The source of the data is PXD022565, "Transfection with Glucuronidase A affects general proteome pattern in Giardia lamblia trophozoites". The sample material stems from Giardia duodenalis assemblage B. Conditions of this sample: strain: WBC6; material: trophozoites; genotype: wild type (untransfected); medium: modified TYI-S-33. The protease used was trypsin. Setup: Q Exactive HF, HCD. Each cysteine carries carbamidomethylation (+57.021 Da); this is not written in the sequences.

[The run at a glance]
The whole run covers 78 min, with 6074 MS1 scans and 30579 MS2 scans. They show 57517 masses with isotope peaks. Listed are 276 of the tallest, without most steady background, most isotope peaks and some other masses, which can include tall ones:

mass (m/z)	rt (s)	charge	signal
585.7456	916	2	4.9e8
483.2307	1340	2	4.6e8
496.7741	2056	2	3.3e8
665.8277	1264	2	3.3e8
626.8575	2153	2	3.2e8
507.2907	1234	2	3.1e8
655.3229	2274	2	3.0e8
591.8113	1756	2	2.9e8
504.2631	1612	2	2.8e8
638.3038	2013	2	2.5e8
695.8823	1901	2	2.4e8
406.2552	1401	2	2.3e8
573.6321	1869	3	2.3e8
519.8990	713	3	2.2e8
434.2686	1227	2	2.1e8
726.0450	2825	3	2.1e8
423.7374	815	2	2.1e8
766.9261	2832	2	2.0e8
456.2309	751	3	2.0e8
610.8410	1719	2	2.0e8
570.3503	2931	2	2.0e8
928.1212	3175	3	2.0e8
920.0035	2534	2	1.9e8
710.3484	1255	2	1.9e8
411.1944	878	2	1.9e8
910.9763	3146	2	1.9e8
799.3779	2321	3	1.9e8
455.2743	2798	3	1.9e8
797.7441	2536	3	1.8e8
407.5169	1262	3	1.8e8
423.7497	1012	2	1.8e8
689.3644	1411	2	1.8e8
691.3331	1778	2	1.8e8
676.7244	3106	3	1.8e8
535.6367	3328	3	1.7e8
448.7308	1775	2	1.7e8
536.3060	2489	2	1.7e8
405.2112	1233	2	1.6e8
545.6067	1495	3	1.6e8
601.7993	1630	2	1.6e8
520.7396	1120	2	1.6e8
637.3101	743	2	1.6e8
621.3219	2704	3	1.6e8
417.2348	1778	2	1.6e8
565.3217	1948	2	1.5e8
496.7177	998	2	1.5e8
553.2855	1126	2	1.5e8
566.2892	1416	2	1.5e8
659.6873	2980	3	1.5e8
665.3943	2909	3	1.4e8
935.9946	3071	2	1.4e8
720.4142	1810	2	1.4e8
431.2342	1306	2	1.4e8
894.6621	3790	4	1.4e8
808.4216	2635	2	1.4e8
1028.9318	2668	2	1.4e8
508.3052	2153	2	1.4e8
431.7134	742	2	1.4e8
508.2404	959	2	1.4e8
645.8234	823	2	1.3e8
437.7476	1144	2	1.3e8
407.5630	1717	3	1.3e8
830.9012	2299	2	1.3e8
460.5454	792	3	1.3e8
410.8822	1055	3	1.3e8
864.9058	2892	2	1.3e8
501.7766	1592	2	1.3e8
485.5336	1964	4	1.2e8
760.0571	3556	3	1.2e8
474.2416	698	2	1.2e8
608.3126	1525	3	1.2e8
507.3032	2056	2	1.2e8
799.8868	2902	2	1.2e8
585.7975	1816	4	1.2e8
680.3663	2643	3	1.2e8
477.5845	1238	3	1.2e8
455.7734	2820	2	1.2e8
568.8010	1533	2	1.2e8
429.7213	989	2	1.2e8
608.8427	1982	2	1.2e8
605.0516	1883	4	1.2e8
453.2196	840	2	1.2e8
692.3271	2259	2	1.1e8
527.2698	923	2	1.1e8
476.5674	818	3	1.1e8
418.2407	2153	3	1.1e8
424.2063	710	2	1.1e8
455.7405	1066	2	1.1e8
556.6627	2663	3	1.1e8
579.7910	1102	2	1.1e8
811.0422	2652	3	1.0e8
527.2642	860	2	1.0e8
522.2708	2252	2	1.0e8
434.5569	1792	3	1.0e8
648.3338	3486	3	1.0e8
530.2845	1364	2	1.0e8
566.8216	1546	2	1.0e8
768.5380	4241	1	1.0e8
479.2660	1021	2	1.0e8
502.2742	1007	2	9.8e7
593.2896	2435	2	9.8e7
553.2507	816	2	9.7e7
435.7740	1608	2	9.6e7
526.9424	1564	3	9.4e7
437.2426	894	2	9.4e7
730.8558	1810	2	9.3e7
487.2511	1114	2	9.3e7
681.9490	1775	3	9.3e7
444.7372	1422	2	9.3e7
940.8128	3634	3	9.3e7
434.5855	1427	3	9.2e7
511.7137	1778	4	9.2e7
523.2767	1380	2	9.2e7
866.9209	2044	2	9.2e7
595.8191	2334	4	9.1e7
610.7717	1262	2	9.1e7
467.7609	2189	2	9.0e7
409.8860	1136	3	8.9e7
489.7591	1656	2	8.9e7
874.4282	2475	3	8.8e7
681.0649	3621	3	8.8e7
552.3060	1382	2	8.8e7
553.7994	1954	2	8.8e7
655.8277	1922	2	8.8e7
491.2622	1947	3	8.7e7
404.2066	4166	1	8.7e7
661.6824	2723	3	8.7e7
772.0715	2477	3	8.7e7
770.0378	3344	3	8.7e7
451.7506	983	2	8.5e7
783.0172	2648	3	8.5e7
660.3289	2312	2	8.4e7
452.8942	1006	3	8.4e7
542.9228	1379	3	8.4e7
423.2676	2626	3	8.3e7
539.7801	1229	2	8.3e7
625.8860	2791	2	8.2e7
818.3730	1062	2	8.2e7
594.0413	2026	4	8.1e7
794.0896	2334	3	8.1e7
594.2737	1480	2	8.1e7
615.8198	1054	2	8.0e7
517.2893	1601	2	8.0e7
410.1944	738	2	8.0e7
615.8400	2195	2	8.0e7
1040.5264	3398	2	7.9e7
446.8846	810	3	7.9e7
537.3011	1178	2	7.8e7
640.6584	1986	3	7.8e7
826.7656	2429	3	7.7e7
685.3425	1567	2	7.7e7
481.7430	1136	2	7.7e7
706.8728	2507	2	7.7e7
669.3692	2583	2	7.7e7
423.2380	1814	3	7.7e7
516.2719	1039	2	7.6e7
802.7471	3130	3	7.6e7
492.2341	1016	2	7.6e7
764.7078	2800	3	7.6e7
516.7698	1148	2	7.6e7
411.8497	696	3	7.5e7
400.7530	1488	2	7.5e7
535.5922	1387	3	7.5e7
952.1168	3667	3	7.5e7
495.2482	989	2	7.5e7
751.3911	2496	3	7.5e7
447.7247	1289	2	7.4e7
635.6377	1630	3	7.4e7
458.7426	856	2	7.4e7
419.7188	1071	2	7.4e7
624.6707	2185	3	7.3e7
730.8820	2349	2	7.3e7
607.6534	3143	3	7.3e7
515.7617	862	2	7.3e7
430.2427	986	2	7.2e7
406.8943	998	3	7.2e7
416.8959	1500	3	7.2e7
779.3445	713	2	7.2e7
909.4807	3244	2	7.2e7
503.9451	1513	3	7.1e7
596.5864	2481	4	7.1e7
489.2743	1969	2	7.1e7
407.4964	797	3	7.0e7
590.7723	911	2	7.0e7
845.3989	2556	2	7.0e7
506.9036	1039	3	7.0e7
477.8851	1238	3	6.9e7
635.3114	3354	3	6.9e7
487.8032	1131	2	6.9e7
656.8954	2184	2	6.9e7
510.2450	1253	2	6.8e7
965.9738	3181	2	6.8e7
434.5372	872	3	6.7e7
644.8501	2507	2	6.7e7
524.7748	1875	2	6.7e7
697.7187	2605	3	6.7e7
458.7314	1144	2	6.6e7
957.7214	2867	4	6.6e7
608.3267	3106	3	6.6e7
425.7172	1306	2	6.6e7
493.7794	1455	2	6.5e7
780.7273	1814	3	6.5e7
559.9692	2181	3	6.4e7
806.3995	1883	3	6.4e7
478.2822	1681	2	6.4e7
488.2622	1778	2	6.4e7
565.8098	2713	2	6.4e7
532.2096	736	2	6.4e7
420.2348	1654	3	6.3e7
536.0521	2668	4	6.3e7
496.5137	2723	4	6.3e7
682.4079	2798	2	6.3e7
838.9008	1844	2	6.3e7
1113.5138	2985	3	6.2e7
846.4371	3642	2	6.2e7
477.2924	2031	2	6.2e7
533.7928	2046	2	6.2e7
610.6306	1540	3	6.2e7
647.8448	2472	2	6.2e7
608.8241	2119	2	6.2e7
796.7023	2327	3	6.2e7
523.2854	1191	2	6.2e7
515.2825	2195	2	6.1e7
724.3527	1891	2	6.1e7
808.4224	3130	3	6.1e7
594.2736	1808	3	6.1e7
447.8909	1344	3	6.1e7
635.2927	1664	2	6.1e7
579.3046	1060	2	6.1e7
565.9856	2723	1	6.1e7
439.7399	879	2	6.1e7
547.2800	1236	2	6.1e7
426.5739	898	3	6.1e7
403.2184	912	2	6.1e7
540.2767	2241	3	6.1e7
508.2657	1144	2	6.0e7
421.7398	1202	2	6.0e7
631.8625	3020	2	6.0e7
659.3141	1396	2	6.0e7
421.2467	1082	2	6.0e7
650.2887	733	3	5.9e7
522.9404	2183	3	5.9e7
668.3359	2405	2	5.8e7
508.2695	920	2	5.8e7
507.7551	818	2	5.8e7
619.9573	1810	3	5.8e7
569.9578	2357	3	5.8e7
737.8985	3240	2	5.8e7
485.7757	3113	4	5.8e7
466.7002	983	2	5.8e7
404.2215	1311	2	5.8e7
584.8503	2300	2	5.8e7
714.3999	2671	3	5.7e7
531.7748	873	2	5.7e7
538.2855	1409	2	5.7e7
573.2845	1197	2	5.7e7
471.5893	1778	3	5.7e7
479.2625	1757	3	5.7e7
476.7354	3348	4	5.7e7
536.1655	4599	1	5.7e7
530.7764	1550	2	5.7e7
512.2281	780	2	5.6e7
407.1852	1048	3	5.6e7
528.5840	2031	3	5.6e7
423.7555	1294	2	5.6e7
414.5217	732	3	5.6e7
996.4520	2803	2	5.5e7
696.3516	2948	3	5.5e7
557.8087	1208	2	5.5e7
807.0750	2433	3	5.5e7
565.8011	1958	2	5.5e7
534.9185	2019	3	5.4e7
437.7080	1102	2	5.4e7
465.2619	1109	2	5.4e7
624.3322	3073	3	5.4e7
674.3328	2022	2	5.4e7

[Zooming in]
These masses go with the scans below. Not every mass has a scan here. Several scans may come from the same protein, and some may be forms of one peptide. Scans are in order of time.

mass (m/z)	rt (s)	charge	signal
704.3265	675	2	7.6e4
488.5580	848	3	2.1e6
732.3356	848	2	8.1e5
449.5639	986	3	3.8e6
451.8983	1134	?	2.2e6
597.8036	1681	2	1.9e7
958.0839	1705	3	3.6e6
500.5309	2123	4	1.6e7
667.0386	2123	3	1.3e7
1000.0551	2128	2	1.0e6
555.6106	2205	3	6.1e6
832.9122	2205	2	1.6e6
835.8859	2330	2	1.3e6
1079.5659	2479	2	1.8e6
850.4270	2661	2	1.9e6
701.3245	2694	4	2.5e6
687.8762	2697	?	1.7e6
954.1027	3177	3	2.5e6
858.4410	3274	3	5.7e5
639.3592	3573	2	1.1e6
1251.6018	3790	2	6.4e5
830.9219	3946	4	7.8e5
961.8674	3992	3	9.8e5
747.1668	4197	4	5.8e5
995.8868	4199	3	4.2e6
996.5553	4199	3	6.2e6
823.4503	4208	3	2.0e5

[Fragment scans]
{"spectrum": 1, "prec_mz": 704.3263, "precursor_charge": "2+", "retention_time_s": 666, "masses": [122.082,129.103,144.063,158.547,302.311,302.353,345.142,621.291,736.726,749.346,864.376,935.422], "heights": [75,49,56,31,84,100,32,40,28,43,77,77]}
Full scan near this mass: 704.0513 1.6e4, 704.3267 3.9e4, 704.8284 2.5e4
Candidate: AGTDKADQSGSQSR (confidence 90%)
Ions assigned:
864.376 y8+
935.422 y9+
749.346 y7+
621.291 y6+
345.142 b4+

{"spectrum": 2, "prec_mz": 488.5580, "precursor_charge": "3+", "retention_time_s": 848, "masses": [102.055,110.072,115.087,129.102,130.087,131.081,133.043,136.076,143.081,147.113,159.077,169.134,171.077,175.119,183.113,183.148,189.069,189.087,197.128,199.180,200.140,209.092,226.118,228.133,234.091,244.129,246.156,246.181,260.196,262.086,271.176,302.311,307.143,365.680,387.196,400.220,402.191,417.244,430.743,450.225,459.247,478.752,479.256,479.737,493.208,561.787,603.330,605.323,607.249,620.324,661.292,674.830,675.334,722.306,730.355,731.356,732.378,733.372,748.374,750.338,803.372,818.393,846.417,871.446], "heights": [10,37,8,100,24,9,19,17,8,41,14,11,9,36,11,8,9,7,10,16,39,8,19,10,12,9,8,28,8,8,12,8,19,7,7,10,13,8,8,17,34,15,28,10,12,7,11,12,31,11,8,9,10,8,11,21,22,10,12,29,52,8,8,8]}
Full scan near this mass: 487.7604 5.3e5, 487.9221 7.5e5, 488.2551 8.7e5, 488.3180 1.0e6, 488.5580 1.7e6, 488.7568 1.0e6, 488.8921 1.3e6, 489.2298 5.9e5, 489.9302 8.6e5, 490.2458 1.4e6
Candidate: CTGDKVPVNGECK (confidence 99%)
Ions assigned:
129.102 y1-H2O+
803.372 y7+
147.113 y1+
607.249 y5+
130.087 y1-NH3+
133.043 a1+
307.143 y2+
402.191 y7++
234.091 a2+
493.208 y4+
102.055 imm(E)
400.220 internal GDKV
661.292 b6+
262.086 b2+

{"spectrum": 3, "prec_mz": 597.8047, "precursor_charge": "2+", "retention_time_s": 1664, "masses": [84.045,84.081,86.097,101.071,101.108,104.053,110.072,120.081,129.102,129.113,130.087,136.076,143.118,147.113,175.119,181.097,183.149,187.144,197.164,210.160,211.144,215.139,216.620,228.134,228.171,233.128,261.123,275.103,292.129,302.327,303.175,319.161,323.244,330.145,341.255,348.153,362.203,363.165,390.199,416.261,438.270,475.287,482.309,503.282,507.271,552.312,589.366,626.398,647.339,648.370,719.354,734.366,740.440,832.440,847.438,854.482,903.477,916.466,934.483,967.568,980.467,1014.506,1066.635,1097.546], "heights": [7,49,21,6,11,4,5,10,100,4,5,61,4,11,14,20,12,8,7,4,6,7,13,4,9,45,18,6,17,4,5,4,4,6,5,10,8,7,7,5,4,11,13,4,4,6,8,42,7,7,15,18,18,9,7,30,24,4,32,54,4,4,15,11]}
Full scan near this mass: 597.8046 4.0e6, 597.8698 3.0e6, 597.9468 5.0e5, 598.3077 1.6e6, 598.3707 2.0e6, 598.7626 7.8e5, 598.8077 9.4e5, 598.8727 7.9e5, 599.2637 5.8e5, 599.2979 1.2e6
Candidate: PYSLSGDLGGTK (confidence 99%)
Source protein: Glucokinase (QR46_1892, A0A132NVJ7)
Ions assigned:
129.102 y1-H2O+
136.076 imm(Y)
84.081 imm(K-NH3)
233.128 a2+
934.483 y10+
86.097 imm(L/I)
734.366 y8+
261.123 b2+
101.108 imm(K)
475.287 y5+
147.113 y1+
1097.546 y11+
348.153 b3+
362.203 y4+
647.339 y7+
330.145 b3-H2O+
130.087 y1-NH3+
916.466 y10-H2O+
228.134 internal LGG

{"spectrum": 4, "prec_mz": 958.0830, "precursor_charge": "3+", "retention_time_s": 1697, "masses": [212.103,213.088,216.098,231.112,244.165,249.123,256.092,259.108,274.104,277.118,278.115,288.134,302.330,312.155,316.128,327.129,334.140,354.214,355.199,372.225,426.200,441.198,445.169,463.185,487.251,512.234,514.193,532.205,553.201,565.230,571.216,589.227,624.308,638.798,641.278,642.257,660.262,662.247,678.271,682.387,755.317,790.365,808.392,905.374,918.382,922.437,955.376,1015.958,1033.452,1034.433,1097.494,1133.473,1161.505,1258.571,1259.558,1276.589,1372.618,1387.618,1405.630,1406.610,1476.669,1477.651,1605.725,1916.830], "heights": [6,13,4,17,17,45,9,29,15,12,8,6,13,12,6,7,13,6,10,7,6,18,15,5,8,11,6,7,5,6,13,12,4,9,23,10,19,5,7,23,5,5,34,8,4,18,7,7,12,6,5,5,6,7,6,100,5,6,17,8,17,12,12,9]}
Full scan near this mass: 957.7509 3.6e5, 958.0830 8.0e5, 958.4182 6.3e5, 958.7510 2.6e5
Candidate: EFGESGAYNPDVEAEPEQNPSHDQPK selected as M+1 (confidence 99%)
Ions assigned:
1276.589 y11+
249.123 a2+
808.392 y7+
259.108 b2-H2O+
641.278 internal PDVEAE
660.262 b7-H2O+
922.437 y8+
441.198 internal PDVE
244.165 y2+
1405.630 y12+
1476.669 y13+
445.169 b4-H2O+
274.104 internal GES
334.140 b3+
213.088 internal PD
1605.725 y14+
312.155 internal PDV
277.118 b2+
589.227 b6-H2O+
512.234 internal PDVEA
355.199 y3-NH3+
256.092 internal GES-H2O
638.798 y11++
278.115 internal YN
487.251 y4+
327.129 internal NPD
1015.958 y18++
955.376 b9+
1258.571 y11-H2O+
678.271 b7+
532.205 b5-H2O+
372.225 y3+
1161.505 y21++
1387.618 y12-H2O+
212.103 internal NP
354.214 y3-H2O+
316.128 b3-H2O+
1259.558 y11-NH3+
1034.433 b10-H2O+
426.200 internal NPDV
1097.494 y19++
463.185 b4+
216.098 internal SGA
624.308 y5+

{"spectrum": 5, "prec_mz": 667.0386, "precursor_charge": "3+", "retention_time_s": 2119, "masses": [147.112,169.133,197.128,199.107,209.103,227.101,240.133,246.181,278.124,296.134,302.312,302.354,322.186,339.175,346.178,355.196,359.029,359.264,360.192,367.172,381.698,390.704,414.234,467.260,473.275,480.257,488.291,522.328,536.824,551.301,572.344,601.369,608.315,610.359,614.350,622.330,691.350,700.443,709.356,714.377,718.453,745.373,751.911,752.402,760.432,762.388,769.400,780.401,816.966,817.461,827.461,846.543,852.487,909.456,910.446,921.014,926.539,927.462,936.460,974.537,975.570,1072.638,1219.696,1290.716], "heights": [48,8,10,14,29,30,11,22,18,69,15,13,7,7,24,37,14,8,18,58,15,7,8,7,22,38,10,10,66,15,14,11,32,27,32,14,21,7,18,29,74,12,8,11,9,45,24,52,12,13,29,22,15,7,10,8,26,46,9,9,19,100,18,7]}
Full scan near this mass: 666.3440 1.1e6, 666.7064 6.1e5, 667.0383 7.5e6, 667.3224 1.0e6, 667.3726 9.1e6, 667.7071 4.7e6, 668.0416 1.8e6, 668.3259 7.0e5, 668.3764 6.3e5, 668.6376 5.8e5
Candidate: SAHAIQTAFPEKPVYLVK (confidence 99%)
Source protein: Rhodanese family protein (QR46_0888, A0A132NYE5)
Ions assigned:
1072.638 y9+
718.453 y6+
296.134 b3+
536.824 y9++
367.172 b4+
780.401 b8+
147.112 y1+
927.462 b9+
762.388 b8-H2O+
480.257 b5+
355.196 internal PEK
608.315 b6+
614.350 y16+++
227.101 internal PE
714.377 internal PEKPVY
209.103 internal AH
610.359 y10++
346.178 b7-H2O++
473.275 internal PVYL
846.543 y7+
246.181 y2+
691.350 b7-H2O+
975.570 y8+
278.124 b3-H2O+
709.356 b7+
1219.696 y10+
360.192 internal PVY
381.698 b8-H2O++
852.487 y15++
572.344 internal PVYLV
199.107 internal PE-CO
817.461 y14++ M+1
816.966 y14++
752.402 a8+
197.128 internal PV
910.446 b9-NH3+
488.291 y8++
522.328 y4+
760.432 y13++
921.014 y16++
751.911 y13-NH3++
359.264 y3+
414.234 internal AIQT
169.133 internal PV-CO
339.175 a4+
390.704 b8++
322.186 internal HAI
909.456 b9-H2O+

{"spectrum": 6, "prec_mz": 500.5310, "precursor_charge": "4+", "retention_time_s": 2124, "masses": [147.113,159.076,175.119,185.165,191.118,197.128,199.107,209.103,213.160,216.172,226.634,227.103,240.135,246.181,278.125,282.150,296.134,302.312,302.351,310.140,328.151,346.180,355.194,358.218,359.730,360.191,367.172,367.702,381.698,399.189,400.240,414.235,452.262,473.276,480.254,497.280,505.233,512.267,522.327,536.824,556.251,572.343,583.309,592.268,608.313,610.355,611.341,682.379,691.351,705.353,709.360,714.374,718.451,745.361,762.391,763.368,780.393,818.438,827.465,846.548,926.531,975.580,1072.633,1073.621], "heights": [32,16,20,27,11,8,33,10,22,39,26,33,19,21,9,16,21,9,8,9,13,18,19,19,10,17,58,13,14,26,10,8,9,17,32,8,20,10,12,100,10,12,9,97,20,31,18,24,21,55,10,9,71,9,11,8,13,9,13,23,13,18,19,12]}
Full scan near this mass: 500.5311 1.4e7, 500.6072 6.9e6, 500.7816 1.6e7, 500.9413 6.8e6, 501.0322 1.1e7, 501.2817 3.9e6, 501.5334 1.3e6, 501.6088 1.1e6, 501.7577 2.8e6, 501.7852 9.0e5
The same neutral mass as scan 5, in a different charge state and at about the same time. Recurring here: scan 5's y2+, y4+, y6+, y7+, y8+, y9+, y9++ and y10++.
Candidate: SAHAIQTAFPEKPVYLVK (confidence 99%)
Source protein: Rhodanese family protein (QR46_0888, A0A132NYE5)
Ions assigned:
536.824 y9++
718.451 y6+
367.172 b4+
227.103 internal PE
199.107 internal PE-CO
480.254 b5+
147.113 y1+
610.355 y10++
846.548 y7+
296.134 b3+
246.181 y2+
691.351 b7-H2O+
608.313 b6+
1072.633 y9+
358.218 y9+++
355.194 internal PEK
346.180 b7-H2O++
975.580 y8+
360.191 internal PVY
473.276 internal PVYL
159.076 b2+
381.698 b8-H2O++
780.393 b8+
572.343 internal PVYLV
522.327 y4+
762.391 b8-H2O+
209.103 internal AH
359.730 y6++
709.360 b7+
278.125 b3-H2O+
452.262 a5+
197.128 internal PV
414.235 internal AIQT
763.368 b8-NH3+
Another precursor seems to contribute: VLAPTEAIISTNDR, 3+, precursor 500.61. Ions: y1+ 175.119, b2+ 213.160, y4+ 505.233, y5+ 592.268, b6+ 611.341, b7+ 682.379, y6+ 705.353, y7+ 818.438

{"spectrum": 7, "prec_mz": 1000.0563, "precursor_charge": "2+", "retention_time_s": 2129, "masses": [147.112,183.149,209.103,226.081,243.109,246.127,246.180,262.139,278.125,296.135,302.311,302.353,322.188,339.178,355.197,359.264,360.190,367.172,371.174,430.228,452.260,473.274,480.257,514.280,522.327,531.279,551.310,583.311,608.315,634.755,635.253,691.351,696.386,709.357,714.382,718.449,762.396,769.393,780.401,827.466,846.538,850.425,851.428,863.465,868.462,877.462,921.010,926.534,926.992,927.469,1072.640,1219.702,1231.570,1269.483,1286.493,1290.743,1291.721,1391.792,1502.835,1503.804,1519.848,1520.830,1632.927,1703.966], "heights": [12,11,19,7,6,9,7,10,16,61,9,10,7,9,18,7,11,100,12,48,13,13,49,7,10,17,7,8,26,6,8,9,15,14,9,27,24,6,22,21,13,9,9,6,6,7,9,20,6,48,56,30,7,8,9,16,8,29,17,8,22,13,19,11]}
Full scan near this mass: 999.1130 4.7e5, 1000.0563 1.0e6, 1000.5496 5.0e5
The same neutral mass as scan 6, at another charge and at about the same time. Recurring here: scan 6's b7+, b8+, y1+, y2+, y4+, y6+, y7+ and y9+.
Candidate: SAHAIQTAFPEKPVYLVK (confidence 99%)
Source protein: Rhodanese family protein (QR46_0888, A0A132NYE5)
Ions assigned:
367.172 b4+
296.135 b3+
1072.640 y9+
480.257 b5+
927.469 b9+
1219.702 y10+
1391.792 y12+
718.449 y6+
608.315 b6+
762.396 b8-H2O+
1519.848 y13+
780.401 b8+
1632.927 y14+
209.103 internal AH
355.197 internal PEK
1502.835 y13-NH3+
1290.743 y11+
278.125 b3-H2O+
709.357 b7+
846.538 y7+
473.274 internal PVYL
452.260 a5+
147.112 y1+
360.190 internal PVY
1703.966 y15+
522.327 y4+
921.010 y16++
714.382 internal PEKPVY
691.351 b7-H2O+
339.178 a4+
322.188 internal HAI
359.264 y3+
246.180 y2+
877.462 b16++
926.992 b17++
868.462 b16-H2O++

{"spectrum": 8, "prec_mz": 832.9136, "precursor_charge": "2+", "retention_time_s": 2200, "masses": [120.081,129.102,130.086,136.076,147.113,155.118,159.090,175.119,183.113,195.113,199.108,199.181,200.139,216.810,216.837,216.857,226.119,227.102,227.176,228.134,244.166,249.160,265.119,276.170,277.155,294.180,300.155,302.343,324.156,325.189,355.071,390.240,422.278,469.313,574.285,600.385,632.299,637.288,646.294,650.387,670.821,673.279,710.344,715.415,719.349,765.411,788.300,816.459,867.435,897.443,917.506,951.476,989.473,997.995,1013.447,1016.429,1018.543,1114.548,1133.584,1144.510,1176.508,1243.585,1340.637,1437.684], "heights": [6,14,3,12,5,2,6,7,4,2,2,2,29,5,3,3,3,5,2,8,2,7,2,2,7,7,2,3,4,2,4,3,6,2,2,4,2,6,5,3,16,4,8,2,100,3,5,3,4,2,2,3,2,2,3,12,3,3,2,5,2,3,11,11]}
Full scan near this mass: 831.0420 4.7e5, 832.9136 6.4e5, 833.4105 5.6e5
Candidate: NIPPEYADDLDKFK (confidence 99%)
Ions assigned:
719.349 y12++
200.139 a2+
670.821 y11++
129.102 y1-H2O+
136.076 imm(Y)
1437.684 y12+
1340.637 y11+
228.134 b2+
710.344 y12-H2O++
277.155 y2-NH3+
294.180 y2+
422.278 y3+
120.081 imm(F)
147.113 y1+
227.102 internal PE
673.279 internal PPEYAD
324.156 internal PPE
1114.548 y9+
1243.585 y10+
130.086 y1-NH3+
951.476 y8+
765.411 y6+
650.387 y5+
276.170 y2-H2O+
325.189 b3+
199.108 internal PE-CO
195.113 internal PP

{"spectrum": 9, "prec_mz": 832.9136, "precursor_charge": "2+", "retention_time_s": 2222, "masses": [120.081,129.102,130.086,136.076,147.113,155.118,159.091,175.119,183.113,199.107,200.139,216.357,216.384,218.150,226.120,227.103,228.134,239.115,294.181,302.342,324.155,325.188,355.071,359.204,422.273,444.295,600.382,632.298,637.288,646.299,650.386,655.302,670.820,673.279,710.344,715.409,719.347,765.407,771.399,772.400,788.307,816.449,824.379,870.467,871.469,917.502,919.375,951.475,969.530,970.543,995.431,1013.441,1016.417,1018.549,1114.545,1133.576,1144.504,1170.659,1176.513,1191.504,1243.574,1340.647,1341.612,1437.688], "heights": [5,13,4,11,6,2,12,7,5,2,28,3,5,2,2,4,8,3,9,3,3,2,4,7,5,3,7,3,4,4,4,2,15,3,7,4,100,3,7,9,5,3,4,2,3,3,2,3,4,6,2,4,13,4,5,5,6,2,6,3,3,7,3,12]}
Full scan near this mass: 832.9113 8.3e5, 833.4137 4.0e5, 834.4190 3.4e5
The same precursor as scan 8 and at about the same time. Recurring here: that scan's y6+, y8+, y9+, y10+, y11+, y11++, y12+ and y12++.
Candidate: NIPPEYADDLDKFK (confidence 99%)
Ions assigned:
719.347 y12++
200.139 a2+
670.820 y11++
129.102 y1-H2O+
1437.688 y12+
136.076 imm(Y)
294.181 y2+
228.134 b2+
1340.647 y11+
710.344 y12-H2O++
147.113 y1+
422.273 y3+
1114.545 y9+
120.081 imm(F)
650.386 y5+
130.086 y1-NH3+
227.103 internal PE
1243.574 y10+
324.155 internal PPE
673.279 internal PPEYAD
951.475 y8+
765.407 y6+
199.107 internal PE-CO
325.188 b3+

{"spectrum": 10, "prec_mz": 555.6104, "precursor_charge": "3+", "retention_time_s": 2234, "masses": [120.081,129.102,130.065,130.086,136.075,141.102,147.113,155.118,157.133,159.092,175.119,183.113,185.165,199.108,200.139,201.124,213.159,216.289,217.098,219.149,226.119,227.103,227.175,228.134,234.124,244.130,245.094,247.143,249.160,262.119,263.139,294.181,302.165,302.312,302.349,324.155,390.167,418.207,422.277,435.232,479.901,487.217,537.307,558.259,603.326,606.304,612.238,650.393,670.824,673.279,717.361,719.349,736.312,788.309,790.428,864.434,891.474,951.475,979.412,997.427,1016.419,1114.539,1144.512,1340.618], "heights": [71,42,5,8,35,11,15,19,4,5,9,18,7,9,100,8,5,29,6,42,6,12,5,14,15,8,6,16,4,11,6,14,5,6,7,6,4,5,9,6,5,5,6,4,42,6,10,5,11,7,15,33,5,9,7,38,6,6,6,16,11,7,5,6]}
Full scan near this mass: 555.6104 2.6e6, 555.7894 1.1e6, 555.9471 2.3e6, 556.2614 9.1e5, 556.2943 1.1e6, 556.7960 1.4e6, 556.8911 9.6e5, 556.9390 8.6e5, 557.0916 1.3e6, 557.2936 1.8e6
The same neutral mass as scan 8, in a different charge state. Shared peaks include that scan's y2+, y3+, y5+, y8+, y9+, y11+, y11++ and y12++.
Candidate: NIPPEYADDLDKFK (confidence 99%)
Ions assigned:
200.139 a2+
120.081 imm(F)
129.102 y1-H2O+
136.075 imm(Y)
719.349 y12++
997.427 b9-H2O+
147.113 y1+
294.181 y2+
228.134 b2+
227.103 internal PE
670.824 y11++
422.277 y3+
199.108 internal PE-CO
244.130 internal DK
130.086 y1-NH3+
673.279 internal PPEYAD
1114.539 y9+
537.307 y4+
1340.618 y11+
324.155 internal PPE
951.475 y8+
487.217 internal PPEY
650.393 y5+
479.901 y12+++
390.167 internal PEY
558.259 internal PPEYA

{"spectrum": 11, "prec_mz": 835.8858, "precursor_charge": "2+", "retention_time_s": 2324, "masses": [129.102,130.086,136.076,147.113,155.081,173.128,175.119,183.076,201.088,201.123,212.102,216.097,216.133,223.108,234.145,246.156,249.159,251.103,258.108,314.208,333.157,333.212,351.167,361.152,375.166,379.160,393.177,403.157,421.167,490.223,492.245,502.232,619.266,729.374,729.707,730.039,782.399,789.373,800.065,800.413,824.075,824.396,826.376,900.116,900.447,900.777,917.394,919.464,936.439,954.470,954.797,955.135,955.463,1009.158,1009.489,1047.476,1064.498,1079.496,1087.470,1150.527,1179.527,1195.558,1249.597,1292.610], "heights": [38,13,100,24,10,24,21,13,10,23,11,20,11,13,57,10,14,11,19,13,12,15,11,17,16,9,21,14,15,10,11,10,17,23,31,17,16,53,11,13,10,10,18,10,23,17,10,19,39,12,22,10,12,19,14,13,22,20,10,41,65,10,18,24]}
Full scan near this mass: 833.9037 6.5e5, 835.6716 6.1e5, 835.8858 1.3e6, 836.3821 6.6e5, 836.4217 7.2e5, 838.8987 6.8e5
Candidate: GASYIDQFGIEDEAR (confidence 99%)
Source protein: Uncharacterized protein (QR46_0359, A0A132NZY2)
Ions assigned:
136.076 imm(Y)
1179.527 y10+
789.373 y7+
936.439 y8+
1292.610 y11+
1064.498 y9+
175.119 y1+
216.097 b3+
361.152 b4-H2O+
619.266 y5+
1047.476 y9-NH3+
333.157 internal QFG
351.167 a4+
492.245 b5+
490.223 y4+
246.156 y2+
379.160 b4+

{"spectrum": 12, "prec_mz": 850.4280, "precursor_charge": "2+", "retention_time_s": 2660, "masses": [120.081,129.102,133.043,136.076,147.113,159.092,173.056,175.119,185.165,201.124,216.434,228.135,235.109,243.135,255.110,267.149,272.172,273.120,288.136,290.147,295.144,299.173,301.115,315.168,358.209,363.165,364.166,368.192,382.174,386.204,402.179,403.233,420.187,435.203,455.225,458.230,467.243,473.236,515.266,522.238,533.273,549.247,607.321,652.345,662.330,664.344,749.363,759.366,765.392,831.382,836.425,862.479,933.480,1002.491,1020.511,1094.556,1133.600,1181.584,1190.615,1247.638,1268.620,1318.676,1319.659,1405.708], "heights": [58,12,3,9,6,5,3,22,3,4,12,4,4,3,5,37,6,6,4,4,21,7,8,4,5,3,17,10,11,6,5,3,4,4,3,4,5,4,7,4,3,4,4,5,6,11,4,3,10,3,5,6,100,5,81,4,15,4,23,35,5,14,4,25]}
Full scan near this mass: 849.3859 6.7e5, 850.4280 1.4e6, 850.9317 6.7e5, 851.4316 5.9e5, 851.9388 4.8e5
Candidate: FFSAGGLSPATGGFIDR (confidence 99%)
Ions assigned:
933.480 y9+
1020.511 y10+
120.081 imm(F)
267.149 a2+
1247.638 y13+
1405.708 y15+
1190.615 y12+
175.119 y1+
295.144 b2+
364.166 b3-H2O+
1133.600 y11+
1318.676 y14+
664.344 y6+
382.174 b3+
765.392 y7+
299.173 internal AGGL
386.204 y3-NH3+
273.120 y2-NH3+
662.330 b7-H2O+
1002.491 y10-H2O+
467.243 y9++
836.425 y8+
435.203 b4-H2O+
201.124 internal LS
228.135 internal GGL
235.109 internal FS
549.247 b6-H2O+
290.147 y2+
749.363 b8-H2O+
315.168 internal GGLS
607.321 y5+
533.273 y4-NH3+
403.233 y3+
363.165 internal FSAG

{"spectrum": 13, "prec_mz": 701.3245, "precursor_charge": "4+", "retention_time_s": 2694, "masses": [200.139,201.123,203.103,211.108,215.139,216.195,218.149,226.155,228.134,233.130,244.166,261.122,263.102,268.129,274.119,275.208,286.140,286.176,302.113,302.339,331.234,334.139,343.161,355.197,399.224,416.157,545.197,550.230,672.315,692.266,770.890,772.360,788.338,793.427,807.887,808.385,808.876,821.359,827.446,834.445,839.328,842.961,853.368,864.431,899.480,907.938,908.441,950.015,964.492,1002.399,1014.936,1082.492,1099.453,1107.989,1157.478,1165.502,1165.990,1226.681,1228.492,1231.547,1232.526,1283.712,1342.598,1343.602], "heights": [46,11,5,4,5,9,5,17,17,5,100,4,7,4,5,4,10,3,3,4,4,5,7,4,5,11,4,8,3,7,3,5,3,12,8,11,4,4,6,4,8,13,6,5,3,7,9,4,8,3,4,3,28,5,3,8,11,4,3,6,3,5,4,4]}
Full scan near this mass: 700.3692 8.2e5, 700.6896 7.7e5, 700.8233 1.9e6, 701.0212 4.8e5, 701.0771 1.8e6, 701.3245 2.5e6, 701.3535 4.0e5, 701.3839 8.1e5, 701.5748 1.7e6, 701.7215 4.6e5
Candidate: NLDWDNKEKWEPYFFEHYDPK selected as M+2 (confidence 80%)
Ions assigned:
244.166 y2+
200.139 a2+
228.134 b2+
226.155 y2-H2O+
416.157 internal WDN
343.161 b3+
545.197 internal EHYD
1343.602 y20++
211.108 b2-NH3+
821.359 internal PYFFEH
1342.598 y10+
672.315 y20++++
1082.492 y8+

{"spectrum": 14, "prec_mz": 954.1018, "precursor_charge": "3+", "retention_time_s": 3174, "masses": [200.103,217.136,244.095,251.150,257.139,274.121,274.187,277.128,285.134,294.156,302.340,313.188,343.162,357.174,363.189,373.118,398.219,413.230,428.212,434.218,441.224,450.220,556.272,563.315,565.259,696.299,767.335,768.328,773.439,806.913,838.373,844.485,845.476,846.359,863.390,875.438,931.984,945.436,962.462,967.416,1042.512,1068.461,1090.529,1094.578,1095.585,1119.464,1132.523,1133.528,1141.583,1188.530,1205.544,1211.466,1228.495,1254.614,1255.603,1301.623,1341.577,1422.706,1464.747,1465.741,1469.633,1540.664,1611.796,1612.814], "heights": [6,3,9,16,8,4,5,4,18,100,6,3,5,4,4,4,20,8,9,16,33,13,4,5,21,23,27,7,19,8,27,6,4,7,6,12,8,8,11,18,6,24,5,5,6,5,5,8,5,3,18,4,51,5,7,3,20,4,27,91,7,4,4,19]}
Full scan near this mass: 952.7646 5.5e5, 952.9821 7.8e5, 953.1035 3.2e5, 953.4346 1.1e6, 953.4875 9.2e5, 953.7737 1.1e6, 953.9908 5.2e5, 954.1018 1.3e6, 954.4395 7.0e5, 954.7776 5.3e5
Candidate: IANETNGYVGADLAQICTEAAMMCVR selected as M+2 (confidence 99%)
Ions assigned:
1228.495 y10+
838.373 y7+
767.335 y6+
1068.461 y9+
696.299 y5+
565.259 y4+
1341.577 y11+
1205.544 b12+
967.416 y8+
434.218 y3+
962.462 b9+
428.212 b4+
244.095 internal GAD
945.436 b9-NH3+
846.359 b8-NH3+
1469.633 y12+
863.390 b8+
274.187 y2+
343.162 internal VGAD
274.121 internal AAM
1540.664 y13+
1211.466 y10-NH3+
357.174 internal GADL
313.188 internal LAQ

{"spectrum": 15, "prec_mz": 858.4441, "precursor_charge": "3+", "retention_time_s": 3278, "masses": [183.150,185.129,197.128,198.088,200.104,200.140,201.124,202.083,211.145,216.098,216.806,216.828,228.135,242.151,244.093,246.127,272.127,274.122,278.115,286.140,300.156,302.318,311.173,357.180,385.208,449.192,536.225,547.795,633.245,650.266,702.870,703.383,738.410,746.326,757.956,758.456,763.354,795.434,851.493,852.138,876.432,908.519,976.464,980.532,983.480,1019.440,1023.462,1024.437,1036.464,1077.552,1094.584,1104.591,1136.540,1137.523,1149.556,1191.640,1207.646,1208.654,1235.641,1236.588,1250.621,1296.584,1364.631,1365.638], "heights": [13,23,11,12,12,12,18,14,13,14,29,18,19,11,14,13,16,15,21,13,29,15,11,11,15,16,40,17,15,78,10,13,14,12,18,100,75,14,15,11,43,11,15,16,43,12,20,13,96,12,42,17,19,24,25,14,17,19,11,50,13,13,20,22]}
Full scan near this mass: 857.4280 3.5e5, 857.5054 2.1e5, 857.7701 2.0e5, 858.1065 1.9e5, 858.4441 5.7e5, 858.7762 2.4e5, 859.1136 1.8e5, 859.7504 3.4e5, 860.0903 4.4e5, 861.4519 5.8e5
Candidate: ALDPNKVLENIQSICLLNSCNR selected as M+2 (confidence 99%)
Ions assigned:
1036.464 y8+
650.266 y5+
763.354 y6+
1236.588 y10+
876.432 y7+
1094.584 b10+
536.225 y4+
300.156 b3+
1149.556 y9+
185.129 b2+
1365.638 y11+ M+1
1364.631 y11+
1208.654 b11+ M+1
228.135 internal NI
201.124 internal SI
547.795 b10++
1207.646 b11+
449.192 y3+
980.532 b9+
633.245 y5-NH3+
851.493 b8+
274.122 internal IC
738.410 b7+
202.083 internal NS
216.098 internal QS
244.093 internal EN
703.383 b13-NH3++
1250.621 y21++
246.127 internal IC-CO
200.140 internal NI-CO
1077.552 b10-NH3+
1019.440 y8-NH3+
746.326 y6-NH3+
198.088 internal QS-H2O
311.173 b6-H2O++
242.151 internal IQ
702.870 b13-H2O++

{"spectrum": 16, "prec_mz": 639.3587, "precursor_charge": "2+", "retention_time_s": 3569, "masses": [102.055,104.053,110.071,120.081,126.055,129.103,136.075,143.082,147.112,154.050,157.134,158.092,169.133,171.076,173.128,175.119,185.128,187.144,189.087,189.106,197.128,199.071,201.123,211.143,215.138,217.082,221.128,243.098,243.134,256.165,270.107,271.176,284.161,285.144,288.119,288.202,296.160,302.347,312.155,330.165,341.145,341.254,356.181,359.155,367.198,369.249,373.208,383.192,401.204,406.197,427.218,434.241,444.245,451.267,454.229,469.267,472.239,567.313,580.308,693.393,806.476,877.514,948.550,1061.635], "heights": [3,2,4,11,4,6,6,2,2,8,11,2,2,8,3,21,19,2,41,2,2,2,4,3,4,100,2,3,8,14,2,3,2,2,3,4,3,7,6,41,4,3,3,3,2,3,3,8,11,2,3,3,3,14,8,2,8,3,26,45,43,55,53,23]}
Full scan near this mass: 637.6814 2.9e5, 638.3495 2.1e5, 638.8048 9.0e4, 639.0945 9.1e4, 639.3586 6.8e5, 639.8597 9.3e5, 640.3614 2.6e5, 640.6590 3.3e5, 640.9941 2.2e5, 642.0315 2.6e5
Candidate: SELAALLEYLR (confidence 99%)
Ions assigned:
217.082 b2+
877.514 y7+
948.550 y8+
693.393 y5+
806.476 y6+
189.087 a2+
330.165 b3+
580.308 y4+
1061.635 y9+
175.119 y1+
185.128 internal LA
256.165 internal LAA
451.267 y3+
401.204 b4+
157.134 internal LA-CO
472.239 b5+
243.134 internal EL
454.229 b5-H2O+
383.192 b4-H2O+
136.075 imm(Y)
312.155 b3-H2O+
215.138 internal EL-CO
288.202 y2+
444.245 a5+
369.249 internal LAAL
434.241 y3-NH3+
373.208 a4+
102.055 imm(E)
271.176 y2-NH3+
567.313 b6-H2O+
199.071 b2-H2O+
158.092 y1-NH3+
406.197 internal LEY
143.082 internal AA

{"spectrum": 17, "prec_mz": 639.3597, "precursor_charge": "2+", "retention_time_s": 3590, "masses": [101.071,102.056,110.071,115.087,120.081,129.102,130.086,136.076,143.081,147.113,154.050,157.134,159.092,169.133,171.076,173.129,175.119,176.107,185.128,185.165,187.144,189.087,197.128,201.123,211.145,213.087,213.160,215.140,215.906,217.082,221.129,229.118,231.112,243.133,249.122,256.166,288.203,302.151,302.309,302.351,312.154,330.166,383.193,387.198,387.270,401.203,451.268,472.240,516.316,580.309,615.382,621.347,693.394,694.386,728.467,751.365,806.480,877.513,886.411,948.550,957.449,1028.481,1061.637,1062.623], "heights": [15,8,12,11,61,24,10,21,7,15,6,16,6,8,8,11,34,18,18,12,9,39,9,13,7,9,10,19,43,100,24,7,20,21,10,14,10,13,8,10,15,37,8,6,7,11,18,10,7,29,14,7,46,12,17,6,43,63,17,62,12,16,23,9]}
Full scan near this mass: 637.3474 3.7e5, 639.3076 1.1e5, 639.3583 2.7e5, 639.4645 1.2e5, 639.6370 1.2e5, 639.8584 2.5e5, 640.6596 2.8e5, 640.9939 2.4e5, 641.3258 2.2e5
Same precursor as scan 16 and at about the same time. Shared peaks include scan 16's y2+, y3+, y4+, y5+, y6+, y7+, y8+ and y9+.
Candidate: SELAALLEYLR (confidence 99%)
Ions assigned:
217.082 b2+
877.513 y7+
948.550 y8+
693.394 y5+
806.480 y6+
189.087 a2+
330.166 b3+
175.119 y1+
580.309 y4+
1061.637 y9+
136.076 imm(Y)
243.133 internal EL
215.140 internal EL-CO
451.268 y3+
185.128 internal LA
157.134 internal LA-CO
312.154 b3-H2O+
256.166 internal LAA
401.203 b4+
115.087 internal AA-CO
472.240 b5+
288.203 y2+
102.056 imm(E)
383.193 b4-H2O+
143.081 internal AA

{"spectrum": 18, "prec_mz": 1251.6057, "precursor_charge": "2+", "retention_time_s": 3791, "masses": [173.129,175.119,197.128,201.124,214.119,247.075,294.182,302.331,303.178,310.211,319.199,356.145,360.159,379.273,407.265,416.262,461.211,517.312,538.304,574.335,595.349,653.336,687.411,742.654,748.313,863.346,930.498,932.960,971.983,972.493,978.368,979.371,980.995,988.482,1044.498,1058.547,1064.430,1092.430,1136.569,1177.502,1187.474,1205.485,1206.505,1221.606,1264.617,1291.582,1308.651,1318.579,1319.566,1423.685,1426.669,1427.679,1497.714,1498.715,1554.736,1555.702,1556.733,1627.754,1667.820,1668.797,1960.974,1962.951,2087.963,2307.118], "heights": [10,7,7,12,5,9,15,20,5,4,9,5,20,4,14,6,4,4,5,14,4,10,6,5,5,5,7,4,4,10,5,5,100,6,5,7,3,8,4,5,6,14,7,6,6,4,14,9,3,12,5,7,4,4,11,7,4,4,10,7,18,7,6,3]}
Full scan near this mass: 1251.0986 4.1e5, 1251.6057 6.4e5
Candidate: SIVNPSFEEAYQ[+0.9840]FYTEYITAK selected as M+1 (confidence 65%)
Ions assigned:
201.124 b2+
173.129 a2+
319.199 y3+
1427.679 y11+
1264.617 y10+
2087.963 y17+
1627.754 y13+
1498.715 y12+
595.349 y5+

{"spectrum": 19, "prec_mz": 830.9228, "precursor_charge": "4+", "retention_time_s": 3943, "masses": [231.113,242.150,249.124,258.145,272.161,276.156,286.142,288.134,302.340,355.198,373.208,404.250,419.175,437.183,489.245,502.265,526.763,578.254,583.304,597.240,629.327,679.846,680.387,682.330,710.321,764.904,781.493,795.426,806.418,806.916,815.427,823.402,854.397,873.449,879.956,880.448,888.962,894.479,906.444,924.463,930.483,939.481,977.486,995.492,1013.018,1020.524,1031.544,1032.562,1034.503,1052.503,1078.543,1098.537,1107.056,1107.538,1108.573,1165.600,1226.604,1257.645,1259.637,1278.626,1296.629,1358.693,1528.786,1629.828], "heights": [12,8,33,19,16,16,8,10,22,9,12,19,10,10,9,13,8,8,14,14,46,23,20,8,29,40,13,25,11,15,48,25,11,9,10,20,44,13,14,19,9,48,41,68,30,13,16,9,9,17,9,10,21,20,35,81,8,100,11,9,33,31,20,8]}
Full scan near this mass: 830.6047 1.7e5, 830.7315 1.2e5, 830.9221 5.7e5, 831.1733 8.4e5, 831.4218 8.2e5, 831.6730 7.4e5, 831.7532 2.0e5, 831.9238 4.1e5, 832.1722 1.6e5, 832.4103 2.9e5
Candidate: GTWDHILTAIGMFTFTGLTPEHVDYLKEK (confidence 99%)
Ions assigned:
1257.645 y10+
1165.600 b11+
995.492 b9+
939.481 y16++
815.427 y14++
629.327 y10++
888.962 y15++
977.486 b9-H2O+
764.904 y13++
1108.573 b10+
249.124 internal FT
1296.629 b12+
1358.693 y11+
1013.018 y17++
710.321 b6+
823.402 b7+
795.426 y6+
679.846 y11++
1107.056 y19++
680.387 y5+
880.448 y15-NH3++
1528.786 y13+
924.463 b8+
258.145 y2-H2O+
404.250 y3+
276.156 y2+
1031.544 y8+
272.161 internal TGL
806.916 y14-NH3++
583.304 b11++
597.240 b5+
906.444 b8-H2O+
894.479 y7+
373.208 internal TGLT
231.113 internal FT-H2O
806.418 y14-H2O++
437.183 internal GMFT
879.956 y15-H2O++
1098.537 y19-NH3++
288.134 internal TW
1078.543 y18++
930.483 y16-H2O++
489.245 b9-H2O++
1278.626 b12-H2O+
578.254 internal PEHVD
682.330 a6+
1629.828 y14+
242.150 internal AIG

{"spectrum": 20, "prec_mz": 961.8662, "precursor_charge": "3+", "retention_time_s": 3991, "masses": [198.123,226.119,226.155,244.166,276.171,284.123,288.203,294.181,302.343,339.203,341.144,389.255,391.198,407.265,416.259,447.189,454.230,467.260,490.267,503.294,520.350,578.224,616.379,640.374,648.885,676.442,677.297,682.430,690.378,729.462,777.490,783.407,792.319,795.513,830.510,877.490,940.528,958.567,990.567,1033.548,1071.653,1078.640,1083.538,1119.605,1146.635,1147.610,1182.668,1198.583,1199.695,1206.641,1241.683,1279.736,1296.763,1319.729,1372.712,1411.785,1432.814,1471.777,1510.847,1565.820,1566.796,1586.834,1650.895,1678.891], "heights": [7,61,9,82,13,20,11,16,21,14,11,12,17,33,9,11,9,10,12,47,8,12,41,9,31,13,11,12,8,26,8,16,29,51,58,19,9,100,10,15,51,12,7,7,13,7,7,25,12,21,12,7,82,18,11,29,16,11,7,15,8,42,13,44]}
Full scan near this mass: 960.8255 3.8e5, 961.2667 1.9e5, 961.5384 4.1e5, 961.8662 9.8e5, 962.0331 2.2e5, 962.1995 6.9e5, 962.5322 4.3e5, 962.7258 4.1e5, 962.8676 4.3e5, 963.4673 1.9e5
Candidate: FKLPPVIPADYMVDPQIQTLLSQLR selected as M+1 (confidence 99%)
Ions assigned:
958.567 y8+
1296.763 y11+
226.119 internal PQ
830.510 y7+
795.513 b7+
1071.653 y9+
503.294 y4+
1586.834 b14+
616.379 y5+
407.265 internal LPPV
648.885 y11++
1411.785 y12+
729.462 y6+
284.123 internal PAD
294.181 internal PPV
339.203 internal PQI
276.171 b2+
1241.683 b11+
578.224 internal PADYM
389.255 b3+
682.430 b6+
1078.640 b10+
677.297 internal PADYMV
447.189 internal PADY
341.144 internal DPQ
288.203 y2+
467.260 internal PQIQ
416.259 y3+
640.374 y11-NH3++
454.230 internal DPQI
198.123 internal PQ-CO
1279.736 y11-NH3+
1510.847 y13+

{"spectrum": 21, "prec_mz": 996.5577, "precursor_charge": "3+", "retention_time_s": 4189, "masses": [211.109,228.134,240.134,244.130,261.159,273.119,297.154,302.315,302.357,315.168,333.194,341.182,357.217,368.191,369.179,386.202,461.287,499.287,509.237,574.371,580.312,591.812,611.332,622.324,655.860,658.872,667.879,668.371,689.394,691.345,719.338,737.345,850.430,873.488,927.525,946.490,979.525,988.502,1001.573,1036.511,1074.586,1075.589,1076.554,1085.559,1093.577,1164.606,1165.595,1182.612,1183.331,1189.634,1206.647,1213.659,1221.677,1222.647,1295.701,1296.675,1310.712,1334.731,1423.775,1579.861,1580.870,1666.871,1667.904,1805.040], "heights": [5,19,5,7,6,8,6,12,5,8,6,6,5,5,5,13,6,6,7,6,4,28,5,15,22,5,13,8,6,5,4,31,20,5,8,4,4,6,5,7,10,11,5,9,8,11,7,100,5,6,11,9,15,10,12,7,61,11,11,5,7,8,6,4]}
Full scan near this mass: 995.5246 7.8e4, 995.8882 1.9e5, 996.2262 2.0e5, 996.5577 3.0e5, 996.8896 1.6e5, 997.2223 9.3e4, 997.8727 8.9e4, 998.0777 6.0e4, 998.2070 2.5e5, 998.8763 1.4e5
Candidate: INSALQTAFFLLSGVLPPDQAIDIWKK selected as M+2 (confidence 99%)
Ions assigned:
1310.712 y11+
655.860 y11++
228.134 b2+
386.202 b4+
1206.647 b11+
1423.775 y12+
1213.659 y10+
315.168 b3+
273.119 internal NSA
1093.577 b10+
244.130 internal SGV
1580.870 y14+ M+1
509.237 internal PPDQA
689.394 y5+
461.287 y3+
499.287 b5+
574.371 y4+
297.154 b3-H2O+
1189.634 b11-NH3+
1579.861 y14+
369.179 b4-NH3+
1076.554 b10-NH3+
211.109 b2-NH3+
1001.573 y8+
368.191 b4-H2O+
946.490 b9+

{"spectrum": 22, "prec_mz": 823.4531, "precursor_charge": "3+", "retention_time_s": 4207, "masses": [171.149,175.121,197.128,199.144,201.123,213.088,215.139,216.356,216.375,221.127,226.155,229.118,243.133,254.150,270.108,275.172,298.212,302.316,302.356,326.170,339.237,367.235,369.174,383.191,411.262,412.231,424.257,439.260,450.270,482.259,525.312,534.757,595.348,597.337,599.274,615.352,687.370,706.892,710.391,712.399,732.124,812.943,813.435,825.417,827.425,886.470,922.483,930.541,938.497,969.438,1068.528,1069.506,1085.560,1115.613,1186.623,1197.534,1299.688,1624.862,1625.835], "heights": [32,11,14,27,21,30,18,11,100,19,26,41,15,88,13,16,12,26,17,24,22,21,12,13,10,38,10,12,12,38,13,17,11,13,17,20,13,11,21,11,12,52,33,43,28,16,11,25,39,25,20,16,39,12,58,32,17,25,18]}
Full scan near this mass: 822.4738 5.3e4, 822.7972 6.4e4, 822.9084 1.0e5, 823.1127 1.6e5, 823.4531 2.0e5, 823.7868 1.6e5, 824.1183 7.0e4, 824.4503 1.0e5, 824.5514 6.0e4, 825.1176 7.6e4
Candidate: IDPGVITFPDLLTFLDNAIHQK selected as M+1 (confidence 90%)
Ions assigned:
254.150 internal PGV
1186.623 y10+
812.943 y14++
825.417 y7+
229.118 b2+
938.497 y8+
1085.560 y9+
412.231 y3+
482.259 b5+
1624.862 y14+
326.170 b3+
367.235 internal PGVI
201.123 a2+
710.391 y6+
1068.528 y9-NH3+
615.352 internal PGVITF
1299.688 y11+
275.172 y2+
886.470 y15++
270.108 internal DPG
383.191 b4+
687.370 internal PDLLTF
525.312 y4+
369.174 internal DPGV
706.892 y12++
595.348 b6+

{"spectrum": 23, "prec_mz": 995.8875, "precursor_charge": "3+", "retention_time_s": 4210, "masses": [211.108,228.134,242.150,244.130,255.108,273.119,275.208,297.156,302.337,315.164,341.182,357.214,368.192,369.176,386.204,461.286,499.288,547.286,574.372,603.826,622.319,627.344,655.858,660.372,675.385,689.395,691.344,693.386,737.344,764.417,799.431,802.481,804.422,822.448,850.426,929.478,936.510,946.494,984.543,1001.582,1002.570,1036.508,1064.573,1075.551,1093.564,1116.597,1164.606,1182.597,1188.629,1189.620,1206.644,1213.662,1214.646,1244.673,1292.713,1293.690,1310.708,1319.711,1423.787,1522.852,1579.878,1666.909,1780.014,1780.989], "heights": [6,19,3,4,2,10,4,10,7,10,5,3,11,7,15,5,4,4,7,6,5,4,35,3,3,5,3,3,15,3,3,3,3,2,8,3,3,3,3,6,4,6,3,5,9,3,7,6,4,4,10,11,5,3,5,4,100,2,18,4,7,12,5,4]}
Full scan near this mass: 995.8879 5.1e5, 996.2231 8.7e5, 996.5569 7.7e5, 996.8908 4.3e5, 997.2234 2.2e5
Candidate: INSALQTAFFLLSGVLPPDQAIDIWKK (confidence 99%)
Ions assigned:
1310.708 y11+
655.858 y11++
228.134 b2+
1423.787 y12+
386.204 b4+
1666.909 y15+
368.192 b4-H2O+
1213.662 y10+
297.156 b3-H2O+
273.119 internal NSA
1206.644 b11+
315.164 b3+
1093.564 b10+
1579.878 y14+
369.176 b4-NH3+
574.372 y4+
1001.582 y8+
211.108 b2-NH3+
1292.713 y11-H2O+
1780.014 y16+
622.319 internal PPDQAI
689.395 y5+
1075.551 b10-H2O+
461.286 y3+
499.288 b5+
244.130 internal SGV
1522.852 y13+
627.344 b6+
1293.690 y11-NH3+
275.208 y2+
1189.620 b11-NH3+
1188.629 b11-H2O+
946.494 b9+
242.150 internal LQ
929.478 b9-NH3+
984.543 y8-NH3+
799.431 b8+
802.481 y6+
1116.597 y9+
357.214 internal LSGV
255.108 internal NSA-H2O
1319.711 b12+

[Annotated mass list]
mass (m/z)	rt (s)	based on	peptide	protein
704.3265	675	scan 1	AGTDKADQSGSQSR	-
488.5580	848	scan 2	CTGDKVPVNGECK	-
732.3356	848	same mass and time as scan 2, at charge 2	CTGDKVPVNGECK	-
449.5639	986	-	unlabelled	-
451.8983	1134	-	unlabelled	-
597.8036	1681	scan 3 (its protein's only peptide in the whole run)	PYSLSGDLGGTK	Glucokinase (A0A132NVJ7) (rests on one peptide)
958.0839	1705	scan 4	EFGESGAYNPDVEAEPEQNPSHDQPK selected as M+1	-
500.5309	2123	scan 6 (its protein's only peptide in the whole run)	SAHAIQTAFPEKPVYLVK	Rhodanese family protein (A0A132NYE5) (rests on one peptide)
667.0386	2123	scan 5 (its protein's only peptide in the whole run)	SAHAIQTAFPEKPVYLVK	Rhodanese family protein (A0A132NYE5) (rests on one peptide)
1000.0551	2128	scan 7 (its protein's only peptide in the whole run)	SAHAIQTAFPEKPVYLVK	Rhodanese family protein (A0A132NYE5) (rests on one peptide)
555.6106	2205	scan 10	NIPPEYADDLDKFK	-
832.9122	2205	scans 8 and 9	NIPPEYADDLDKFK	-
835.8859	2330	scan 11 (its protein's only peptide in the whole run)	GASYIDQFGIEDEAR	Uncharacterized protein (A0A132NZY2) (rests on one peptide)
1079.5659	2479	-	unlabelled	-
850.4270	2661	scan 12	FFSAGGLSPATGGFIDR	-
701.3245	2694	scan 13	NLDWDNKEKWEPYFFEHYDPK selected as M+2 (uncertain)	-
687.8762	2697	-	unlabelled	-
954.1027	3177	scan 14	IANETNGYVGADLAQICTEAAMMCVR selected as M+2	-
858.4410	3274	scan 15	ALDPNKVLENIQSICLLNSCNR selected as M+2	-
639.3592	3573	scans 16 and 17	SELAALLEYLR	-
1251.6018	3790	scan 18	SIVNPSFEEAYQ[+0.9840]FYTEYITAK selected as M+1 (uncertain)	-
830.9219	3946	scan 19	GTWDHILTAIGMFTFTGLTPEHVDYLKEK	-
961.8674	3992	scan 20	FKLPPVIPADYMVDPQIQTLLSQLR selected as M+1	-
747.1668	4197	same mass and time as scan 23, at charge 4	INSALQTAFFLLSGVLPPDQAIDIWKK	-
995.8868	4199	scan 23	INSALQTAFFLLSGVLPPDQAIDIWKK	-
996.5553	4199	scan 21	INSALQTAFFLLSGVLPPDQAIDIWKK selected as M+2	-
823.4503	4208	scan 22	IDPGVITFPDLLTFLDNAIHQK selected as M+1	-